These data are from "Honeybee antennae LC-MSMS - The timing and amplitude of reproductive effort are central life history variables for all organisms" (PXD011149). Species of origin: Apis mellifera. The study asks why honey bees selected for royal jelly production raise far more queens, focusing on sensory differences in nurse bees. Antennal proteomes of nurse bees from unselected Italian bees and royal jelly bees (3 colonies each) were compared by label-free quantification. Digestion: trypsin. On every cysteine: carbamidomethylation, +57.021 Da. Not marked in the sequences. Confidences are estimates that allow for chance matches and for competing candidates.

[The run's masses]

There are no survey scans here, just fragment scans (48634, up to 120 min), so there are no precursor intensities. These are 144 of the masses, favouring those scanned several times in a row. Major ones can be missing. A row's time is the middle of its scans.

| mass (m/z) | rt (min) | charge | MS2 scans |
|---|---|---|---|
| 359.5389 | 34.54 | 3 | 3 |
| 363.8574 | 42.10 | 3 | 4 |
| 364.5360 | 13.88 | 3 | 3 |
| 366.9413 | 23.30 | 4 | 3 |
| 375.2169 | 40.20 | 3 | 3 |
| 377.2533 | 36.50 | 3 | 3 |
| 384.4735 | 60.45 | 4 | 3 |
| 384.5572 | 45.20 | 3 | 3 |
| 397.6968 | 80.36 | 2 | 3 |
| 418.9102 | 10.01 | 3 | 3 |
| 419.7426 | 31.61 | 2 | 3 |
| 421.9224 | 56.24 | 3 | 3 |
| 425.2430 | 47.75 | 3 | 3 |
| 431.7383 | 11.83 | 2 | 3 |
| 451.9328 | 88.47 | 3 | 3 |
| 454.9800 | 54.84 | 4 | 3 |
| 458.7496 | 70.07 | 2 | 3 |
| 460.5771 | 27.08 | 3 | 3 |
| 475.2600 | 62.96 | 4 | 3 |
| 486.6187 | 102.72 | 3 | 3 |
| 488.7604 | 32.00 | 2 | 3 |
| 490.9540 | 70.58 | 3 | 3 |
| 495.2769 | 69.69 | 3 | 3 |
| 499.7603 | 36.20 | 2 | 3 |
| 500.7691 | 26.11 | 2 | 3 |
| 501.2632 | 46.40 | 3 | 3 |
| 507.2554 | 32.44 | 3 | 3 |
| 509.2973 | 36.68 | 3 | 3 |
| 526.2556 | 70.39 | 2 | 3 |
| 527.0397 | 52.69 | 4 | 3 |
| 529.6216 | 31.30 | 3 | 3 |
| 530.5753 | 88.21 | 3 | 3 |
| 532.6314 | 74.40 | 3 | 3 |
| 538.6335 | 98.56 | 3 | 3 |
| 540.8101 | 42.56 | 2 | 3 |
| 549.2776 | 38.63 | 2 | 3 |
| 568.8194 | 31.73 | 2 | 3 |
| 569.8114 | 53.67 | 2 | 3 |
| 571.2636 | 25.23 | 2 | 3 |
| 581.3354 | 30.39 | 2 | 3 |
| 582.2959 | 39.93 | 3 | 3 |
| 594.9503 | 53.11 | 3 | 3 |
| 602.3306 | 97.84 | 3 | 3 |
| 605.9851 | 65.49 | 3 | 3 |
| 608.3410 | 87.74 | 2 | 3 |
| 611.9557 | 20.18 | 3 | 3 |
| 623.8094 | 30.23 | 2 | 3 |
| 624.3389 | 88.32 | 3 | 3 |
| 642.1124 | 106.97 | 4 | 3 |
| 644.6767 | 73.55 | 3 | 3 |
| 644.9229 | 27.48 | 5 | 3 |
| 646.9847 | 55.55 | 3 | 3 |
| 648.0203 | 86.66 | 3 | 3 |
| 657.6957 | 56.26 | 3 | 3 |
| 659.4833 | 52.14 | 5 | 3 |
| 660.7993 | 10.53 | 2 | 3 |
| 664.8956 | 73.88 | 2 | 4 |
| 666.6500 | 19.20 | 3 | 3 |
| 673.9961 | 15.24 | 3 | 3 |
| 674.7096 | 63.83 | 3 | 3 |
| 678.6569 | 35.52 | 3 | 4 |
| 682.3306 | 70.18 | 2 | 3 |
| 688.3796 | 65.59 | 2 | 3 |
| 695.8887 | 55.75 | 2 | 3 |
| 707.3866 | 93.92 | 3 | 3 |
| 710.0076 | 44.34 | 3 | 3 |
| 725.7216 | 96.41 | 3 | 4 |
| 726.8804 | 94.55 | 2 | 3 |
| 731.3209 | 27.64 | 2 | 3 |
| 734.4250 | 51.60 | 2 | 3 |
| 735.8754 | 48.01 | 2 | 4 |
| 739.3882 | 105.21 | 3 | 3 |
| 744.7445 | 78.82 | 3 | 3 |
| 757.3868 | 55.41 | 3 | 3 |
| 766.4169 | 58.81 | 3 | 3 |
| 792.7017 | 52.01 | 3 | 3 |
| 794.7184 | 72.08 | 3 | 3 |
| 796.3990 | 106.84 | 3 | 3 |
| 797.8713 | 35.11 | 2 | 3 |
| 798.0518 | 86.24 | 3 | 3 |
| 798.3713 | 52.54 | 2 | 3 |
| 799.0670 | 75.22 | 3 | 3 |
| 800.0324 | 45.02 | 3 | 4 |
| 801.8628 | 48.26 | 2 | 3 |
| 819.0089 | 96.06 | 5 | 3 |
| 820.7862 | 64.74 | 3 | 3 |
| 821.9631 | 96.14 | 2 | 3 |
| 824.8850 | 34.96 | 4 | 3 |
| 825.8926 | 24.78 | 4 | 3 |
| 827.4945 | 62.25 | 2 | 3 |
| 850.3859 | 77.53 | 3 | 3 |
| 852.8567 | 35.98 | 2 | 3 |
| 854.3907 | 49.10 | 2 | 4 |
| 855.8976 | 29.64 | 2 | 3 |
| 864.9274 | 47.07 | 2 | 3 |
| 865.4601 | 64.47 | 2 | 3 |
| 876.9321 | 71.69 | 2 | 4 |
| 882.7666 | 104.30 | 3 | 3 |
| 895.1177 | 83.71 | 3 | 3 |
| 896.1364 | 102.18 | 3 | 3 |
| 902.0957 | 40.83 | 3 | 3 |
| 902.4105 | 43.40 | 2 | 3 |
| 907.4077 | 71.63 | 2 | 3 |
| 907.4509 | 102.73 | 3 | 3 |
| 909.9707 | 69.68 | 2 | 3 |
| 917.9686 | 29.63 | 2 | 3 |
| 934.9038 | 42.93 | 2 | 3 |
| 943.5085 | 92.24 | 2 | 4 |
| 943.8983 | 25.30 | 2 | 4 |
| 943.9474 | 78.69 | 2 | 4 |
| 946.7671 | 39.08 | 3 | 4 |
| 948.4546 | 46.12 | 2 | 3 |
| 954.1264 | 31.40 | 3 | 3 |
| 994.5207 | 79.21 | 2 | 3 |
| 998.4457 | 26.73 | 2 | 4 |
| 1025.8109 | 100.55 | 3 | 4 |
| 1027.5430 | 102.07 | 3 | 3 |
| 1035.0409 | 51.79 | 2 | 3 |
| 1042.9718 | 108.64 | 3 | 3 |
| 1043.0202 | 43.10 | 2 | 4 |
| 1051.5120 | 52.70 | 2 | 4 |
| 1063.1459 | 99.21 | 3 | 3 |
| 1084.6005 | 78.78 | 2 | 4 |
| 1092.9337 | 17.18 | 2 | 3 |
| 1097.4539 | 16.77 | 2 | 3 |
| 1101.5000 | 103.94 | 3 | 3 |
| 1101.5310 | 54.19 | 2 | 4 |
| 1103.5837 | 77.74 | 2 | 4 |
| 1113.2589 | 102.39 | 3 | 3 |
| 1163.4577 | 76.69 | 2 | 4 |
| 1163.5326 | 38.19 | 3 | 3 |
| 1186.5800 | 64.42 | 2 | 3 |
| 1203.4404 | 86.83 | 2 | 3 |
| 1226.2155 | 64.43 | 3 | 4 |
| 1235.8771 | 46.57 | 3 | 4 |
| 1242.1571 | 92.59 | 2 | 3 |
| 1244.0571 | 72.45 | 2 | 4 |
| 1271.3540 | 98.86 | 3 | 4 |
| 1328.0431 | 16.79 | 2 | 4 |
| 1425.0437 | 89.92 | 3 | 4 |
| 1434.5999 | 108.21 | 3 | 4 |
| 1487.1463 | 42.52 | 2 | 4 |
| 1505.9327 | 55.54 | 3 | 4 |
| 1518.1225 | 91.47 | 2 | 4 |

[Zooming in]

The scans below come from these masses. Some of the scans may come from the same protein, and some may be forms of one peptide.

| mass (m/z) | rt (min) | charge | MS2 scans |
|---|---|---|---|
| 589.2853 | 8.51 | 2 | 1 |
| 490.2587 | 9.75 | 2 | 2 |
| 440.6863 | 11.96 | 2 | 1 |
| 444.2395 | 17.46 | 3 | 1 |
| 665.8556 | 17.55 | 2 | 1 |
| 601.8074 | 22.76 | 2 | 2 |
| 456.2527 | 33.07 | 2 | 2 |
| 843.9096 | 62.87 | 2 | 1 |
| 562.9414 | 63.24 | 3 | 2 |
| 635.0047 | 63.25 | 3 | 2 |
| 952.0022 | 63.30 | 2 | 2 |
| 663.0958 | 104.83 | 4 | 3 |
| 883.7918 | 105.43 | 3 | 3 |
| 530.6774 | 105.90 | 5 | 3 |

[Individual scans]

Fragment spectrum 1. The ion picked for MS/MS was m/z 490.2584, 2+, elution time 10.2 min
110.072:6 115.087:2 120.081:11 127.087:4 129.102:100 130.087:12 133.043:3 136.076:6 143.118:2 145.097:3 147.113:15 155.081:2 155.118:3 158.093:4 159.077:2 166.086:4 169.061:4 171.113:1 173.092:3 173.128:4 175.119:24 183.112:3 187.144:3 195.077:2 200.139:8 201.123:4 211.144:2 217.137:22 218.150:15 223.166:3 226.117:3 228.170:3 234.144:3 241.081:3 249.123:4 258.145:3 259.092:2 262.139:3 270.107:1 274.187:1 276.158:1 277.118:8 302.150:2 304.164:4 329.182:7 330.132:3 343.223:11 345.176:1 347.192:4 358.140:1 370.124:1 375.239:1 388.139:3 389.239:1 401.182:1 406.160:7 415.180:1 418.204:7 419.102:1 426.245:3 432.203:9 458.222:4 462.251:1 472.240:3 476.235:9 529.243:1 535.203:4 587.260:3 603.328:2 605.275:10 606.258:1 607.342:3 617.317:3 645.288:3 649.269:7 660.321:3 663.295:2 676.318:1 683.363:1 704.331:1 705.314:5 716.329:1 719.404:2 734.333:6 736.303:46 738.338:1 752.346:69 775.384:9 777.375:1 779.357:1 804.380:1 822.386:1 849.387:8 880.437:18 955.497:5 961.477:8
Candidates, best first:
  VKFEEEAK: secure, 99%
Peaks accounted for: 147.113 y1, 218.150 y2, 347.192 y3, 476.235 y4, 605.275 y5, 752.346 y6, 880.437 y7, 228.170 b2, 375.239 b3, 129.102 y1-H2O, 130.087 y1-NH3, 200.139 y2-H2O, 201.123 y2-NH3, 329.182 y3-H2O, 458.222 y4-H2O, 734.333 y6-H2O, 211.144 b2-NH3, 330.132 internal-EEA, 406.160 internal-FEE, 535.203 internal-FEEE, 120.081 immonium F

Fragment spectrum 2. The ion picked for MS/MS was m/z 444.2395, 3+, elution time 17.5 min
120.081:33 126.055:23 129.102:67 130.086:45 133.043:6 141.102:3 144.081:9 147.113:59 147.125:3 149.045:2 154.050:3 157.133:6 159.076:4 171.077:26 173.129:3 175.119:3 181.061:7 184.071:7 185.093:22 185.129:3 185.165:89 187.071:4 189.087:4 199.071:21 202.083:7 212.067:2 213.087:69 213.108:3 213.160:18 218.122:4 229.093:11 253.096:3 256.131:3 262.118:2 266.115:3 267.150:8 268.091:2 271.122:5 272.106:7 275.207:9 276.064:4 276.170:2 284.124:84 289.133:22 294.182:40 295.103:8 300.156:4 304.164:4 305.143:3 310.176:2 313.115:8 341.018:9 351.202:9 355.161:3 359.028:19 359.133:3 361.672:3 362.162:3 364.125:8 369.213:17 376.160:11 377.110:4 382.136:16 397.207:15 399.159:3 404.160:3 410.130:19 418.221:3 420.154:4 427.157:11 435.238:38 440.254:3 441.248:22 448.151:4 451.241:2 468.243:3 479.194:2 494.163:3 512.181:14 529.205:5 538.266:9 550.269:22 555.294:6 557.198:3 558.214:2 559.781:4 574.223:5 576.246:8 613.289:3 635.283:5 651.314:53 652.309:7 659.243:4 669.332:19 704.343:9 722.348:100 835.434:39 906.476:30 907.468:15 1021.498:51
Candidates, best first:
  VLPDALATDCKK: secure, 99%
Peaks accounted for: 147.113 y1, 275.207 y2, 435.238 y3, 218.122 y3++, 550.269 y4, 651.314 y5, 722.348 y6, 835.434 y7, 418.221 y7++, 906.476 y8, 1021.498 y9, 559.781 y10++, 213.160 b2, 129.102 y1-H2O, 130.086 y1-NH3, 704.343 y6-H2O, 185.165 a2, 284.124 internal-PDA, 300.156 internal-DAL, 377.110 internal-TDC, 397.207 internal-LPDA, 404.160 internal-DCK, 448.151 internal-ATDC, 468.243 internal-PDALA, 133.043 immonium C(cam)

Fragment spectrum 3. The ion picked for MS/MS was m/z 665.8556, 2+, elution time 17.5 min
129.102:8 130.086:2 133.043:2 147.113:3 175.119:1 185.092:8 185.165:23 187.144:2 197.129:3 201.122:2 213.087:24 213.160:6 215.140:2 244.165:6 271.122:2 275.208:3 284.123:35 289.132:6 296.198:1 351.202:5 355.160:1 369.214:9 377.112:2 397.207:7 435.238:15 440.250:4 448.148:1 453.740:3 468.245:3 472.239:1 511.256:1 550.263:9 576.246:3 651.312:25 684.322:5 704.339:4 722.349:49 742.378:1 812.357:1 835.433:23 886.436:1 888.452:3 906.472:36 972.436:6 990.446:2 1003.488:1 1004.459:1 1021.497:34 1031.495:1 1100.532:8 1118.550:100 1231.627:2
Same neutral mass as scan 2, at another charge and at about the same time. Recurring here: scan 2's y2, y3, y4, y5, y6, y7, y8 and y9.
Candidates, best first:
  VLPDALATDCKK: secure, 99%
Peaks accounted for: 147.113 y1, 275.208 y2, 435.238 y3, 550.263 y4, 651.312 y5, 722.349 y6, 835.433 y7, 906.472 y8, 453.740 y8++, 1021.497 y9, 511.256 y9++, 1118.550 y10, 1231.627 y11, 213.160 b2, 129.102 y1-H2O, 130.086 y1-NH3, 704.339 y6-H2O, 888.452 y8-H2O, 1003.488 y9-H2O, 1100.532 y10-H2O, 185.165 a2, 185.092 internal-PD-CO, 213.087 internal-PD, 284.123 internal-PDA, 289.132 internal-CK, 377.112 internal-TDC, 397.207 internal-LPDA, 448.148 internal-ATDC, 468.245 internal-PDALA, 133.043 immonium C(cam)

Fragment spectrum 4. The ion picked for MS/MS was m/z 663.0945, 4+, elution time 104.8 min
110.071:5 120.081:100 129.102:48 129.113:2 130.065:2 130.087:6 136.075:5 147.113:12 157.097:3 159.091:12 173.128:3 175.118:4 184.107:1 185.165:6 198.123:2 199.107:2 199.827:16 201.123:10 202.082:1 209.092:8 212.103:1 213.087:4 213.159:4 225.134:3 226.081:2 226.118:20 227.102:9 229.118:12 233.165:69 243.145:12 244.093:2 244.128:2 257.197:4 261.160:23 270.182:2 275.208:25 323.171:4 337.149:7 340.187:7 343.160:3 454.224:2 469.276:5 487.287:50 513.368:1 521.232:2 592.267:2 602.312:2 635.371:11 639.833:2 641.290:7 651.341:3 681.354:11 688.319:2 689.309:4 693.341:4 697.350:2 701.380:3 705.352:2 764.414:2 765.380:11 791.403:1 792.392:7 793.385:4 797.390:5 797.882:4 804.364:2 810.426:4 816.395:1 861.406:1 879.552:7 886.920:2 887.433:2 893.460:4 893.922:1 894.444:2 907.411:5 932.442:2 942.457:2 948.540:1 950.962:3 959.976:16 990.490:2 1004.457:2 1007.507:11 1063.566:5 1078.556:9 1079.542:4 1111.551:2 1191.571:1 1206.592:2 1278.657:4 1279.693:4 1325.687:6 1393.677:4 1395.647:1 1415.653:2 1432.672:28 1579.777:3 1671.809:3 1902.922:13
Candidates, best first:
  FLVENKPELWDSLANKYDPDKK: secure, 99%
Peaks accounted for: 147.113 y1, 275.208 y2, 487.287 y4, 602.312 y5, 765.380 y6, 893.460 y7, 1007.507 y8, 1078.556 y9, 1278.657 y11, 639.833 y11++, 1393.677 y12, 697.350 y12++, 1579.777 y13, 959.976 y16++, 261.160 b2, 792.392 b20+++, 129.102 y1-H2O, 130.087 y1-NH3, 257.197 y2-H2O, 469.276 y4-H2O, 990.490 y8-NH3, 950.962 y16-H2O++, 243.145 b2-H2O, 233.165 a2, 173.128 internal-SL-CO, 185.165 internal-LV-CO, 199.107 internal-PE-CO, 201.123 internal-SL, 209.092 internal-PE-H2O, 213.087 internal-DP, 213.159 internal-LV, 226.081 internal-EN-H2O, 227.102 internal-PE, 229.118 internal-VE, 244.093 internal-EN, 244.128 internal-DK, 340.187 internal-PEL, 343.160 internal-VEN, 521.232 internal-NKYD, 641.290 internal-PELWD, 120.081 immonium F, 136.075 immonium Y, 159.091 immonium W

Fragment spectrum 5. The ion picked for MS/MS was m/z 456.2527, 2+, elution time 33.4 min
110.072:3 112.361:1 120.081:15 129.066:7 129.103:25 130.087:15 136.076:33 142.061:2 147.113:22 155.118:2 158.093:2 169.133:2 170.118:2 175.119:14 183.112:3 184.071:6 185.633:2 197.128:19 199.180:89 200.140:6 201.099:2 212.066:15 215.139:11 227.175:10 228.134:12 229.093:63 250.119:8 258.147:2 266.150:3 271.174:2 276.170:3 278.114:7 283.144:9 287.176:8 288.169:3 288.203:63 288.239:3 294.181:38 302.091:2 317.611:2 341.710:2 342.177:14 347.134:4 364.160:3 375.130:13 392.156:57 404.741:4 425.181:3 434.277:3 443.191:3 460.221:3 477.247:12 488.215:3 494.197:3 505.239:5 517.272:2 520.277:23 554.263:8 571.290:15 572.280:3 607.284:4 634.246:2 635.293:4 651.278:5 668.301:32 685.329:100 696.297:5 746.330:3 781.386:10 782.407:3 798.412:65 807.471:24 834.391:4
Candidates, best first:
  LLNNYFK: probable, 90%
Peaks accounted for: 147.113 y1, 294.181 y2, 571.290 y4, 685.329 y5, 798.412 y6, 227.175 b2, 129.103 y1-H2O, 130.087 y1-NH3, 276.170 y2-H2O, 554.263 y4-NH3, 668.301 y5-NH3, 781.386 y6-NH3, 199.180 a2, 200.140 internal-LN-CO, 201.099 internal-NN-CO, 228.134 internal-LN, 229.093 internal-NN, 250.119 internal-NY-CO, 278.114 internal-NY, 342.177 internal-LNN, 392.156 internal-NNY, 425.181 internal-NYF, 505.239 internal-LNNY, 120.081 immonium F, 136.076 immonium Y

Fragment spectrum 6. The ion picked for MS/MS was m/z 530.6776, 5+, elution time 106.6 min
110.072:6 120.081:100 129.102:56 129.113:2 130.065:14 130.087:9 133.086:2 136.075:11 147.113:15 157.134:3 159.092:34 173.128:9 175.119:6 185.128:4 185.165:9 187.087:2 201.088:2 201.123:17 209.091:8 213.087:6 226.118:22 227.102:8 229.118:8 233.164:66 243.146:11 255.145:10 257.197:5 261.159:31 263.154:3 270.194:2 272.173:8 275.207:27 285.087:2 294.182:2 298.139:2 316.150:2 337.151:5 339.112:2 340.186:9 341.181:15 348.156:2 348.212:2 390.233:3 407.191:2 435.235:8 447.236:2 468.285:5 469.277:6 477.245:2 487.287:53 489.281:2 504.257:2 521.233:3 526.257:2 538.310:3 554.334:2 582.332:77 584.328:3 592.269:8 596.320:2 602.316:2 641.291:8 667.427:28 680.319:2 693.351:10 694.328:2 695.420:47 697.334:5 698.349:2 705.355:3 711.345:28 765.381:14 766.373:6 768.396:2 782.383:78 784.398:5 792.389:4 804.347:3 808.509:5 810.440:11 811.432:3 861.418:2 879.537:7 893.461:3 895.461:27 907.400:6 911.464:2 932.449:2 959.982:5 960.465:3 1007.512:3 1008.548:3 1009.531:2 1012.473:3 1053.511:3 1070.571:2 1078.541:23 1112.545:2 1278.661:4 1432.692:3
Same neutral mass as scan 4, in a different charge state, but 2 min later. Shared peaks include that scan's y4, y5, y6, y7, y8, y9, y11 and y16++.
Candidates, best first:
  FLVENKPELWDSLANKYDPDKK: secure, 99%
Peaks accounted for: 147.113 y1, 275.207 y2, 390.233 y3, 487.287 y4, 602.316 y5, 765.381 y6, 893.461 y7, 447.236 y7++, 1007.512 y8, 504.257 y8++, 1078.541 y9, 596.320 y10++, 1278.661 y11, 911.464 y15++, 959.982 y16++, 261.159 b2, 1070.571 b9, 792.389 b20+++, 129.102 y1-H2O, 130.087 y1-NH3, 257.197 y2-H2O, 469.277 y4-H2O, 243.146 b2-H2O, 810.440 b7-H2O, 811.432 b7-NH3, 233.164 a2, 157.134 internal-LA-CO, 173.128 internal-SL-CO, 185.128 internal-LA, 201.123 internal-SL, 209.091 internal-PE-H2O, 213.087 internal-DP, 227.102 internal-PE, 229.118 internal-VE, 298.139 internal-DSL-H2O, 316.150 internal-DSL, 340.186 internal-PEL, 341.181 internal-PDK, 407.191 internal-KYD, 477.245 internal-ANKY, 521.233 internal-NKYD, 641.291 internal-PELWD, 120.081 immonium F, 136.075 immonium Y, 159.092 immonium W

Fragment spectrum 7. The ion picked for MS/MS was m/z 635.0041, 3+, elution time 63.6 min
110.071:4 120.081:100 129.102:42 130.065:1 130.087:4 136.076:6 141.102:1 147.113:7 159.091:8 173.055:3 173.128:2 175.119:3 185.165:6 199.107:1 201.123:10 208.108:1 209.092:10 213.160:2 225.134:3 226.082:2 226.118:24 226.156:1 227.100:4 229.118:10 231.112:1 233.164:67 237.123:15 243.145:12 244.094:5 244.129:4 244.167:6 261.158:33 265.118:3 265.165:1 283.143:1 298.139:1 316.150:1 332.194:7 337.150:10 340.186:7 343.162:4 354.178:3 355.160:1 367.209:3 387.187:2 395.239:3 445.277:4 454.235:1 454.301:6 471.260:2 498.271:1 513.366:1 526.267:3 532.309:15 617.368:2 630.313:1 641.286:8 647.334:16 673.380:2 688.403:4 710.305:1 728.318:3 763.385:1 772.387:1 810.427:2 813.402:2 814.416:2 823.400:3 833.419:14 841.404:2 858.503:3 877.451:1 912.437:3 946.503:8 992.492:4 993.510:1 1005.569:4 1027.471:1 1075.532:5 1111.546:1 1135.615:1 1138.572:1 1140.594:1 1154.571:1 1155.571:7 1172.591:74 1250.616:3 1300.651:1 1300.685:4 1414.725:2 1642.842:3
Compared with scan 4, this peptide measures about 746.36 Da lighter. Shared peaks include scan 4's b2 and y1. Shifted by that mass: that scan's y9 to 332.194 (y3 here), y11 to 532.309 (y5 here), y12 to 647.334 (y6 here), y13 to 833.419 (y7 here).
Candidates, best first:
  FLVENKPELWDSLANK: secure, 99%
Peaks accounted for: 147.113 y1, 332.194 y3, 445.277 y4, 532.309 y5, 647.334 y6, 833.419 y7, 946.503 y8, 1075.532 y9, 1172.591 y10, 1300.685 y11, 1414.725 y12, 772.387 y13++, 261.158 b2, 1642.842 b14, 129.102 y1-H2O, 130.087 y1-NH3, 244.129 y2-NH3, 630.313 y6-NH3, 1154.571 y10-H2O, 1155.571 y10-NH3, 763.385 y13-H2O++, 243.145 b2-H2O, 471.260 b4-H2O, 813.402 b14-NH3++, 233.164 a2, 173.128 internal-SL-CO, 185.165 internal-LV-CO, 199.107 internal-PE-CO, 201.123 internal-SL, 209.092 internal-PE-H2O, 213.160 internal-LV, 226.082 internal-EN-H2O, 226.156 internal-KP, 227.100 internal-PE, 229.118 internal-VE, 244.094 internal-EN, 298.139 internal-DSL-H2O, 316.150 internal-DSL, 340.186 internal-PEL, 343.162 internal-VEN, 387.187 internal-DSLA, 526.267 internal-PELW, 728.318 internal-PELWDS, 120.081 immonium F, 159.091 immonium W

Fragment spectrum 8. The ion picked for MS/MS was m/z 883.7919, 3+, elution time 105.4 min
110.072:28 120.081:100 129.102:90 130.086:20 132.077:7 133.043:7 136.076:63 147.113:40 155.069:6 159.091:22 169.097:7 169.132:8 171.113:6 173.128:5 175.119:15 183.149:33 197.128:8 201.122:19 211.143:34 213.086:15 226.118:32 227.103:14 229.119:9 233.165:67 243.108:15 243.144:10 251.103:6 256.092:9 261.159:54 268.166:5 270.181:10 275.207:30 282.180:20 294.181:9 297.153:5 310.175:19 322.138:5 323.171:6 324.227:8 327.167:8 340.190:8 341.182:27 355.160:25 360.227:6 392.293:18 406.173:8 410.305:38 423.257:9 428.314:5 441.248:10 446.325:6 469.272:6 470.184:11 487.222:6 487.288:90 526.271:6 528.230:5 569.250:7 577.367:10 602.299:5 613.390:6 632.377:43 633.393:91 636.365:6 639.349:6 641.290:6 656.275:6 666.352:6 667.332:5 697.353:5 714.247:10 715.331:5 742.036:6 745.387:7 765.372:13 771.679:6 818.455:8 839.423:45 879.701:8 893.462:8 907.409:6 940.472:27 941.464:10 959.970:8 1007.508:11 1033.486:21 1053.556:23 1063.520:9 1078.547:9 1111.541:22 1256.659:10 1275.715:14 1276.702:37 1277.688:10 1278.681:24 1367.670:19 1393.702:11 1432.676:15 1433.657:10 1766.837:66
Same neutral mass as scan 6, in a different charge state. The peaks in common include that scan's y2, y4, y6, y7, y8, y9, y11 and y16++.
Candidates, best first:
  FLVENKPELWDSLANKYDPDKK: secure, 99%
Peaks accounted for: 147.113 y1, 275.207 y2, 487.288 y4, 765.372 y6, 893.462 y7, 1007.508 y8, 1078.547 y9, 1278.681 y11, 1393.702 y12, 697.353 y12++, 959.970 y16++, 261.159 b2, 360.227 b3, 1256.659 b10, 129.102 y1-H2O, 130.086 y1-NH3, 469.272 y4-H2O, 940.472 b8-NH3, 1053.556 b9-NH3, 233.165 a2, 341.182 internal-PDK, 641.290 internal-PELWD, 120.081 immonium F, 136.076 immonium Y, 159.091 immonium W

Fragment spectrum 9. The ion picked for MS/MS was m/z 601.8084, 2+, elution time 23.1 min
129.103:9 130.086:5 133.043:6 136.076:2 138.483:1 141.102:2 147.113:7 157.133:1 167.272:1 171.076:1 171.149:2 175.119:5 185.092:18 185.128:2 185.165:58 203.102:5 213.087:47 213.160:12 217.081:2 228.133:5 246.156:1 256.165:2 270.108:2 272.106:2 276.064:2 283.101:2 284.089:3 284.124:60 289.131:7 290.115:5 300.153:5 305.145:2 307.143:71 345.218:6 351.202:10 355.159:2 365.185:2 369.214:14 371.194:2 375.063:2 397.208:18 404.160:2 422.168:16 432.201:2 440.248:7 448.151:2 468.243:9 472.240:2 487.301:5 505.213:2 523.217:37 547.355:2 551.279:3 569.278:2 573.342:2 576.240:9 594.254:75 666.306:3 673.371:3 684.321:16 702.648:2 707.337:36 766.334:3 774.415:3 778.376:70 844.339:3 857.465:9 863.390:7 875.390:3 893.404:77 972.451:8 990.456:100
Against scan 3, the neutral mass is about 128.09 Da lighter. The peaks in common include scan 3's b2 and y1. Moved by the same mass: scan 3's y3 to 307.143 (y2 here), y4 to 422.168 (y3 here), y5 to 523.217 (y4 here), y6 to 594.254 (y5 here), y7 to 707.337 (y6 here).
Candidates, best first:
  VLPDALATDCK: secure, 99%
Peaks accounted for: 147.113 y1, 307.143 y2, 422.168 y3, 523.217 y4, 594.254 y5, 707.337 y6, 778.376 y7, 893.404 y8, 990.456 y9, 213.160 b2, 129.103 y1-H2O, 130.086 y1-NH3, 289.131 y2-H2O, 290.115 y2-NH3, 404.160 y3-H2O, 576.240 y5-H2O, 875.390 y8-H2O, 972.451 y9-H2O, 185.165 a2, 157.133 internal-AL-CO, 185.092 internal-PD-CO, 185.128 internal-AL, 213.087 internal-PD, 217.081 internal-TD, 256.165 internal-ALA, 276.064 internal-DC, 284.124 internal-PDA, 300.153 internal-DAL, 371.194 internal-DALA, 397.208 internal-LPDA, 448.151 internal-ATDC, 468.243 internal-PDALA, 133.043 immonium C(cam)

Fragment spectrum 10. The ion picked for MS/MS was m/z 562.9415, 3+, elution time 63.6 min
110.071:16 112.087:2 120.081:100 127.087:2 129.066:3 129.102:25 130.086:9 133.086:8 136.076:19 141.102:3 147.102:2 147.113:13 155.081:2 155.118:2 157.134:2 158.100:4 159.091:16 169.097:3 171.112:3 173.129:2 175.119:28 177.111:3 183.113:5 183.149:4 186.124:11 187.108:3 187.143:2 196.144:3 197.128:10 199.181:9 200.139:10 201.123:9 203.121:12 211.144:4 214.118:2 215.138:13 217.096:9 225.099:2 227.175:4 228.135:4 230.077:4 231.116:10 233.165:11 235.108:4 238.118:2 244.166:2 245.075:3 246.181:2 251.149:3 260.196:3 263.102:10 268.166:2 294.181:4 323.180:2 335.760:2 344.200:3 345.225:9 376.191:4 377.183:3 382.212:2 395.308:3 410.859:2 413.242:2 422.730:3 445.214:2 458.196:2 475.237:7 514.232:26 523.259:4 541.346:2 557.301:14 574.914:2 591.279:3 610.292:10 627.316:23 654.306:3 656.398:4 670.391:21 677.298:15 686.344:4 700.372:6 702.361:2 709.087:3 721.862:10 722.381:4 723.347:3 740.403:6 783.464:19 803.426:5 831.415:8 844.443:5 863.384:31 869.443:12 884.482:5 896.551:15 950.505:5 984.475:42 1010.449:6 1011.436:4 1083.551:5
Candidates, best first:
  FDNINVDEILHSDR: secure, 99%
Peaks accounted for: 175.119 y1, 377.183 y3, 514.232 y4, 627.316 y5, 740.403 y6, 869.443 y7, 984.475 y8, 1083.551 y9, 263.102 b2, 610.292 y5-NH3, 722.381 y6-H2O, 235.108 a2, 110.071 immonium H, 112.087 immonium R-NH3, 120.081 immonium F

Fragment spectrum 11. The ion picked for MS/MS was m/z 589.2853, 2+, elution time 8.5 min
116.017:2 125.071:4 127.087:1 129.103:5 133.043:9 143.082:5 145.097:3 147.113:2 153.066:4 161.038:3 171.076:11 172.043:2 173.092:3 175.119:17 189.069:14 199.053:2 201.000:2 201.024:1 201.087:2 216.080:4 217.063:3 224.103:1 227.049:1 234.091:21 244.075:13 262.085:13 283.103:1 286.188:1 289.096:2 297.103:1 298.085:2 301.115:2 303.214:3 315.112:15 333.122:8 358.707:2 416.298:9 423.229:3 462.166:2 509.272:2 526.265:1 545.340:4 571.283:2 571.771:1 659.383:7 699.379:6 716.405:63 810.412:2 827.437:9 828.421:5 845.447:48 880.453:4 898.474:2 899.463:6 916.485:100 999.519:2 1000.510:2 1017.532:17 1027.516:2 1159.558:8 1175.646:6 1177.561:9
Candidates, best first:
  CTAEGNELKR: secure, 99%
Peaks accounted for: 175.119 y1, 303.214 y2, 416.298 y3, 545.340 y4, 659.383 y5, 716.405 y6, 358.707 y6++, 845.447 y7, 423.229 y7++, 916.485 y8, 1017.532 y9, 509.272 y9++, 262.085 b2, 333.122 b3, 462.166 b4, 286.188 y2-NH3, 699.379 y6-NH3, 827.437 y7-H2O, 828.421 y7-NH3, 898.474 y8-H2O, 899.463 y8-NH3, 999.519 y9-H2O, 1000.510 y9-NH3, 244.075 b2-H2O, 315.112 b3-H2O, 133.043 a1, 234.091 a2, 1177.561 precursor, 145.097 internal-TA-CO, 173.092 internal-TA, 201.087 internal-AE, 283.103 internal-EGN-H2O, 301.115 internal-EGN

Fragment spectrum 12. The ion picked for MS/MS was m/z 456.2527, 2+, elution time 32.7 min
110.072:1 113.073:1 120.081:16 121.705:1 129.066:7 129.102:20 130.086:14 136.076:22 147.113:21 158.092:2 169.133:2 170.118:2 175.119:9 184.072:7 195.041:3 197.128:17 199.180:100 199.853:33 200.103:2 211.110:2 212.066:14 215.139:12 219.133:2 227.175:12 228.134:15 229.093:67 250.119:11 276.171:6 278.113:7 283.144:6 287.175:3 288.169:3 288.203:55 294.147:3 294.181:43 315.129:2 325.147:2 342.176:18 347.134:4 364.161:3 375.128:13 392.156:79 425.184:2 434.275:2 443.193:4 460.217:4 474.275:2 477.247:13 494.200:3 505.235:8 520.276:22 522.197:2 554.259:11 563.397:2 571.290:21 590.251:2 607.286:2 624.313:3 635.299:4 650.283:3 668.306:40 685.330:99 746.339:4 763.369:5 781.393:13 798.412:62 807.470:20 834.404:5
Same precursor as scan 5. The peaks in common include that scan's b2, y1, y2, y4, y5 and y6.
Candidates, best first:
  LLNNYFK: probable, 85%
Peaks accounted for: 147.113 y1, 294.181 y2, 571.290 y4, 685.330 y5, 798.412 y6, 227.175 b2, 129.102 y1-H2O, 130.086 y1-NH3, 276.171 y2-H2O, 554.259 y4-NH3, 668.306 y5-NH3, 781.393 y6-NH3, 199.180 a2, 228.134 internal-LN, 229.093 internal-NN, 250.119 internal-NY-CO, 278.113 internal-NY, 342.176 internal-LNN, 392.156 internal-NNY, 425.184 internal-NYF, 120.081 immonium F, 136.076 immonium Y

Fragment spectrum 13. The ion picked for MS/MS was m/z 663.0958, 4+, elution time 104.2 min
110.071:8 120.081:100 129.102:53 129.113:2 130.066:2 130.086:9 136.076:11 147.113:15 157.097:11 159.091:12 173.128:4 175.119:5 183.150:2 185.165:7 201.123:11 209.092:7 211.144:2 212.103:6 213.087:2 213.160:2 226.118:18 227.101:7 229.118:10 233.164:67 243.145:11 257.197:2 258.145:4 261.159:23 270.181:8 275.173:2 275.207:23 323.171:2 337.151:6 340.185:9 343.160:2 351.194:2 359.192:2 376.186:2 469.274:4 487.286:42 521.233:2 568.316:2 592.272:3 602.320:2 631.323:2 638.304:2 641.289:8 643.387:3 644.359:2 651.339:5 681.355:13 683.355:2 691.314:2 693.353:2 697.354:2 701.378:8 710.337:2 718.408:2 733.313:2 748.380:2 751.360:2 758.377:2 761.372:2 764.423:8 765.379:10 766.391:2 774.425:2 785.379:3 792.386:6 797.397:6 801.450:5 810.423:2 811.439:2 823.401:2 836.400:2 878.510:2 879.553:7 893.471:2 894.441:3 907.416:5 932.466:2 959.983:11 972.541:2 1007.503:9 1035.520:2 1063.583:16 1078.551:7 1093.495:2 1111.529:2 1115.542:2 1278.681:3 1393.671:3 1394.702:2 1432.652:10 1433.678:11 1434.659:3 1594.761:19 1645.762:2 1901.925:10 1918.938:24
The same neutral mass as scan 8, in a different charge state. The peaks in common include that scan's y6, y7, y8, y9, y11, y12, y12++ and y16++.
Candidates, best first:
  FLVENKPELWDSLANKYDPDKK: secure, 99%
Peaks accounted for: 147.113 y1, 275.207 y2, 487.286 y4, 602.320 y5, 765.379 y6, 893.471 y7, 1007.503 y8, 1078.551 y9, 1278.681 y11, 1393.671 y12, 697.354 y12++, 1918.938 y16, 959.983 y16++, 261.159 b2, 683.355 b17+++, 792.386 b20+++, 129.102 y1-H2O, 130.086 y1-NH3, 257.197 y2-H2O, 469.274 y4-H2O, 631.323 y11-NH3++, 1901.925 y16-NH3, 243.145 b2-H2O, 811.439 b7-NH3, 233.164 a2, 173.128 internal-SL-CO, 185.165 internal-LV-CO, 201.123 internal-SL, 209.092 internal-PE-H2O, 213.087 internal-DP, 213.160 internal-LV, 227.101 internal-PE, 229.118 internal-VE, 340.185 internal-PEL, 343.160 internal-VEN, 521.233 internal-NKYD, 641.289 internal-PELWD, 120.081 immonium F, 136.076 immonium Y, 159.091 immonium W

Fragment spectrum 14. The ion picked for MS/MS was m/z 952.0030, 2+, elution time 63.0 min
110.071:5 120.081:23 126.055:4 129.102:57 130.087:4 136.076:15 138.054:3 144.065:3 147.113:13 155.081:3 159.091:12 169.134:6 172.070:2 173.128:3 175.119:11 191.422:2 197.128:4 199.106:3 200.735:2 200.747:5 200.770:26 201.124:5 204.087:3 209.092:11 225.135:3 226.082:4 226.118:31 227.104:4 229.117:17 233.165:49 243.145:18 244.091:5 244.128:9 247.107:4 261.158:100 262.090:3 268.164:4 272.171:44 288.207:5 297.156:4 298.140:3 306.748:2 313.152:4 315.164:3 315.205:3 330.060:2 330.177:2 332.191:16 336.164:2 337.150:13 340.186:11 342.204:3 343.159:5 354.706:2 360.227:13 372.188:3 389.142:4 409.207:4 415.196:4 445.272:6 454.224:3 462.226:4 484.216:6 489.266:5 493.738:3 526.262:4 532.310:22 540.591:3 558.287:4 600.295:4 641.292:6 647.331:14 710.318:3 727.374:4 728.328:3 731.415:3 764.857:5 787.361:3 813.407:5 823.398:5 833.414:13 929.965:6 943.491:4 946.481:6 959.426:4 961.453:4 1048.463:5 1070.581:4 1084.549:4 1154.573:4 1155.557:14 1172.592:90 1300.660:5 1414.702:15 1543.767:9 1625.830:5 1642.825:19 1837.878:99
Same neutral mass as scan 7, in a different charge state. The peaks in common include that scan's y1, y3, y4, y5, y6, y7, y8 and y10.
Candidates, best first:
  FLVENKPELWDSLANK: secure, 99%
Peaks accounted for: 147.113 y1, 332.191 y3, 445.272 y4, 532.310 y5, 647.331 y6, 833.414 y7, 946.481 y8, 1172.592 y10, 1543.767 y13, 261.158 b2, 360.227 b3, 489.266 b4, 731.415 b6, 1070.581 b9, 1642.825 b14, 129.102 y1-H2O, 130.087 y1-NH3, 244.128 y2-NH3, 315.164 y3-NH3, 1154.573 y10-H2O, 1155.557 y10-NH3, 243.145 b2-H2O, 1625.830 b14-NH3, 813.407 b14-NH3++, 233.165 a2, 943.491 precursor-NH3++, 173.128 internal-SL-CO, 199.106 internal-PE-CO, 201.124 internal-SL, 209.092 internal-PE-H2O, 226.082 internal-EN-H2O, 227.104 internal-PE, 229.117 internal-VE, 244.091 internal-EN, 340.186 internal-PEL, 343.159 internal-VEN, 372.188 internal-ENK, 389.142 internal-WDS, 415.196 internal-LWD, 526.262 internal-PELW, 641.292 internal-PELWD, 120.081 immonium F, 159.091 immonium W

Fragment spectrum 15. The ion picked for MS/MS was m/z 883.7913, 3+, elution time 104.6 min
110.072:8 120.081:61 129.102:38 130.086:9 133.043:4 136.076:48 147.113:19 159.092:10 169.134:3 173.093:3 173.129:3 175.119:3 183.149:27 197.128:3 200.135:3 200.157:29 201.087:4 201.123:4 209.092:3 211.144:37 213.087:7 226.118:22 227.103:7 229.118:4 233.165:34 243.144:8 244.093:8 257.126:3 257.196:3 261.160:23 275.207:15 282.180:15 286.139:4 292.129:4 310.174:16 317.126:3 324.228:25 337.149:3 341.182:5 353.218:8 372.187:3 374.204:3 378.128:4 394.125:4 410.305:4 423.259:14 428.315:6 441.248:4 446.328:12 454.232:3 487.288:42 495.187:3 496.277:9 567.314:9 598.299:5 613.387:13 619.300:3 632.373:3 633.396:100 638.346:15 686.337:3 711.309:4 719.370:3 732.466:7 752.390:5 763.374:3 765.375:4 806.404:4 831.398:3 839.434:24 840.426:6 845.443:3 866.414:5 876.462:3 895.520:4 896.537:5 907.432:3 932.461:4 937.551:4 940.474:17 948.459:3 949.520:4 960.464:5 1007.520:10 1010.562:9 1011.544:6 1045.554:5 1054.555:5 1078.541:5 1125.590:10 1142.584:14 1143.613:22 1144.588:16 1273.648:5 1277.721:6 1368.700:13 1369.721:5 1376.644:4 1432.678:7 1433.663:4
Same neutral mass as scan 6, at another charge, but 2 min earlier. Shared peaks include scan 6's b2, y1, y2, y4, y6, y8 and y9.
Candidates, best first:
  FLVENKPELWDSLANKYDPDKK: probable, 90%
Peaks accounted for: 147.113 y1, 275.207 y2, 487.288 y4, 765.375 y6, 1007.520 y8, 1078.541 y9, 261.160 b2, 129.102 y1-H2O, 130.086 y1-NH3, 257.196 y2-H2O, 940.474 b8-NH3, 233.165 a2, 341.182 internal-PDK, 372.187 internal-ENK, 120.081 immonium F, 136.076 immonium Y, 159.092 immonium W
Probably mixed in: LGDPIAANMYQAEFDDYVPLLYK [z=3] - 286.139 b3, 310.174 y2, 423.259 y3, 496.277 b5, 567.314 b6, 633.396 y5, 638.346 b7, 732.466 y6, 752.390 b8

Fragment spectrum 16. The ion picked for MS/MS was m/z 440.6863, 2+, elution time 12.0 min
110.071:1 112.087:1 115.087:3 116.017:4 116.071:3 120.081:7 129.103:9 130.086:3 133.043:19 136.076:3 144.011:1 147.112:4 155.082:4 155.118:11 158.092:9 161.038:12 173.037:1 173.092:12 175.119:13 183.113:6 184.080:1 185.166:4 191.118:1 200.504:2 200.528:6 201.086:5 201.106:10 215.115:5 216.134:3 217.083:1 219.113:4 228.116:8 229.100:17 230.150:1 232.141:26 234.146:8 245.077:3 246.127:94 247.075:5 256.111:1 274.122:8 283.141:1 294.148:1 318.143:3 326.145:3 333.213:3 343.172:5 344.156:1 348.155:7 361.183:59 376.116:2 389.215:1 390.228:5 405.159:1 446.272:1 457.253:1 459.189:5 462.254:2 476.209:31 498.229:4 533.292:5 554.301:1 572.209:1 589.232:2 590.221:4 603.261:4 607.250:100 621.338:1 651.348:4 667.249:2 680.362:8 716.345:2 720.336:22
Candidates, best first:
  CLMDEGR: secure, 99%
Peaks accounted for: 175.119 y1, 232.141 y2, 361.183 y3, 476.209 y4, 607.250 y5, 720.336 y6, 274.122 b2, 405.159 b3, 158.092 y1-NH3, 215.115 y2-NH3, 343.172 y3-H2O, 344.156 y3-NH3, 590.221 y5-NH3, 256.111 b2-H2O, 133.043 a1, 246.127 a2, 217.083 internal-DE-CO, 245.077 internal-DE, 247.075 internal-MD, 376.116 internal-MDE, 112.087 immonium R-NH3

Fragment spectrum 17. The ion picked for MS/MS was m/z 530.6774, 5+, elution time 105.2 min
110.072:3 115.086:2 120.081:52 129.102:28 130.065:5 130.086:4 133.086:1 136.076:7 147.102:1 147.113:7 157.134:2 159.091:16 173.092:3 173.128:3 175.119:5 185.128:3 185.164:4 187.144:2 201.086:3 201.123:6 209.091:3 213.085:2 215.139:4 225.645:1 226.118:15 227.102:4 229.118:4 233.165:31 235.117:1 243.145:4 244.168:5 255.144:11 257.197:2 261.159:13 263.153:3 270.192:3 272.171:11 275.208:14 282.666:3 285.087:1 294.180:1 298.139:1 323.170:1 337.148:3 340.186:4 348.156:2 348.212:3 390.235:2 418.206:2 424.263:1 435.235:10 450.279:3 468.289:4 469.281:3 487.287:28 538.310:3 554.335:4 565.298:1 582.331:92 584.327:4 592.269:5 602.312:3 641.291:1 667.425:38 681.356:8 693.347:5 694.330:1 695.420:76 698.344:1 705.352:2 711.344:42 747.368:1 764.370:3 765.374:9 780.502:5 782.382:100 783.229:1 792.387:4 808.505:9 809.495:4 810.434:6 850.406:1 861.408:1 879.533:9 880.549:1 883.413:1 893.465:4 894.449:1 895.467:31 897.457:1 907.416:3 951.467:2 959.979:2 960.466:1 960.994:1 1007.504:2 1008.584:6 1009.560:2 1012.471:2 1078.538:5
The same precursor as scan 6. Recurring here: that scan's y3, y4, y5, y6, y7, y8, y9 and y16++.
Candidates, best first:
  FLVENKPELWDSLANKYDPDKK: secure, 99%
Peaks accounted for: 147.113 y1, 275.208 y2, 390.235 y3, 487.287 y4, 602.312 y5, 765.374 y6, 893.465 y7, 1007.504 y8, 1078.538 y9, 959.979 y16++, 261.159 b2, 792.387 b20+++, 129.102 y1-H2O, 130.086 y1-NH3, 257.197 y2-H2O, 469.281 y4-H2O, 747.368 y6-H2O, 951.467 y16-NH3++, 243.145 b2-H2O, 233.165 a2, 340.186 internal-PEL, 641.291 internal-PELWD, 120.081 immonium F, 136.076 immonium Y, 159.091 immonium W

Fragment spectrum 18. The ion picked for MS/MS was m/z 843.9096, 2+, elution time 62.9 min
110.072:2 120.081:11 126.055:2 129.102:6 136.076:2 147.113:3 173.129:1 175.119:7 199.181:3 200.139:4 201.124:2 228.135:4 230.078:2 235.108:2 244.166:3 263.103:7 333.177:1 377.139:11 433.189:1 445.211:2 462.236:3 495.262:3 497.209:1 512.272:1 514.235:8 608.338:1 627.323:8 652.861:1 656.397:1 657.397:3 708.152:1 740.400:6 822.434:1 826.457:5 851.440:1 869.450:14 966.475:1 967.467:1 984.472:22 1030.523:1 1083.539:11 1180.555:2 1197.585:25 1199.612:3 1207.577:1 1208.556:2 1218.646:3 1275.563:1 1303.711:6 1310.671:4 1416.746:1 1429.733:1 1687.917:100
Same neutral mass as scan 10, at another charge. The peaks in common include that scan's b2, y1, y4, y5, y6, y7, y8 and y9.
Candidates, best first:
  FDNINVDEILHSDR: secure, 99%
Peaks accounted for: 175.119 y1, 514.235 y4, 627.323 y5, 740.400 y6, 869.450 y7, 984.472 y8, 1083.539 y9, 1197.585 y10, 1310.671 y11, 263.103 b2, 377.139 b3, 497.209 y4-NH3, 851.440 y7-H2O, 966.475 y8-H2O, 1180.555 y10-NH3, 235.108 a2, 200.139 internal-NI-CO, 228.135 internal-NI, 230.078 internal-DN, 110.072 immonium H, 120.081 immonium F

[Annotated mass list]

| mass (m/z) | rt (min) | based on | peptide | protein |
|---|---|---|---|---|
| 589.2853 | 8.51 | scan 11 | CTAEGNELKR | Uncharacterized protein (Q3LBA5) |
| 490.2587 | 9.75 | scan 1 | VKFEEEAK | Uncharacterized protein (Q3LBA5) |
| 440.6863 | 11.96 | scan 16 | CLMDEGR | Uncharacterized protein (Q3LBA5) |
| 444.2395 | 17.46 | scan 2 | VLPDALATDCKK | Uncharacterized protein (Q3LBA5) |
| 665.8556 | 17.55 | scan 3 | VLPDALATDCKK | Uncharacterized protein (Q3LBA5) |
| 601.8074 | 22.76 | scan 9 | VLPDALATDCK | Uncharacterized protein (Q3LBA5) |
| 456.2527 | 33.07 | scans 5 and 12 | LLNNYFK | Uncharacterized protein (Q3LBA5) |
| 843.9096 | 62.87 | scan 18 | FDNINVDEILHSDR | Uncharacterized protein (Q3LBA5) |
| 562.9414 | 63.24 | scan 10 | FDNINVDEILHSDR | Uncharacterized protein (Q3LBA5) |
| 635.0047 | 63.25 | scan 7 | FLVENKPELWDSLANK | Uncharacterized protein (Q3LBA5) |
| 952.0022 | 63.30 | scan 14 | FLVENKPELWDSLANK | Uncharacterized protein (Q3LBA5) |
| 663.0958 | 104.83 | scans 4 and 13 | FLVENKPELWDSLANKYDPDKK | Uncharacterized protein (Q3LBA5) |
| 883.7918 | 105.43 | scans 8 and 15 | FLVENKPELWDSLANKYDPDKK | Uncharacterized protein (Q3LBA5) |
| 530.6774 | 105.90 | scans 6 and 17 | FLVENKPELWDSLANKYDPDKK | Uncharacterized protein (Q3LBA5) |

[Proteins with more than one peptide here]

- Scans 1, 2, 3, 4, 5, 6, 7, 8, 9, 10, 11, 12, 13, 14, 15, 16, 17 and 18: 9 peptides of Uncharacterized protein (Q3LBA5). These scans cover residues 29-78, 93-114 and 117-124 of its 130 residues.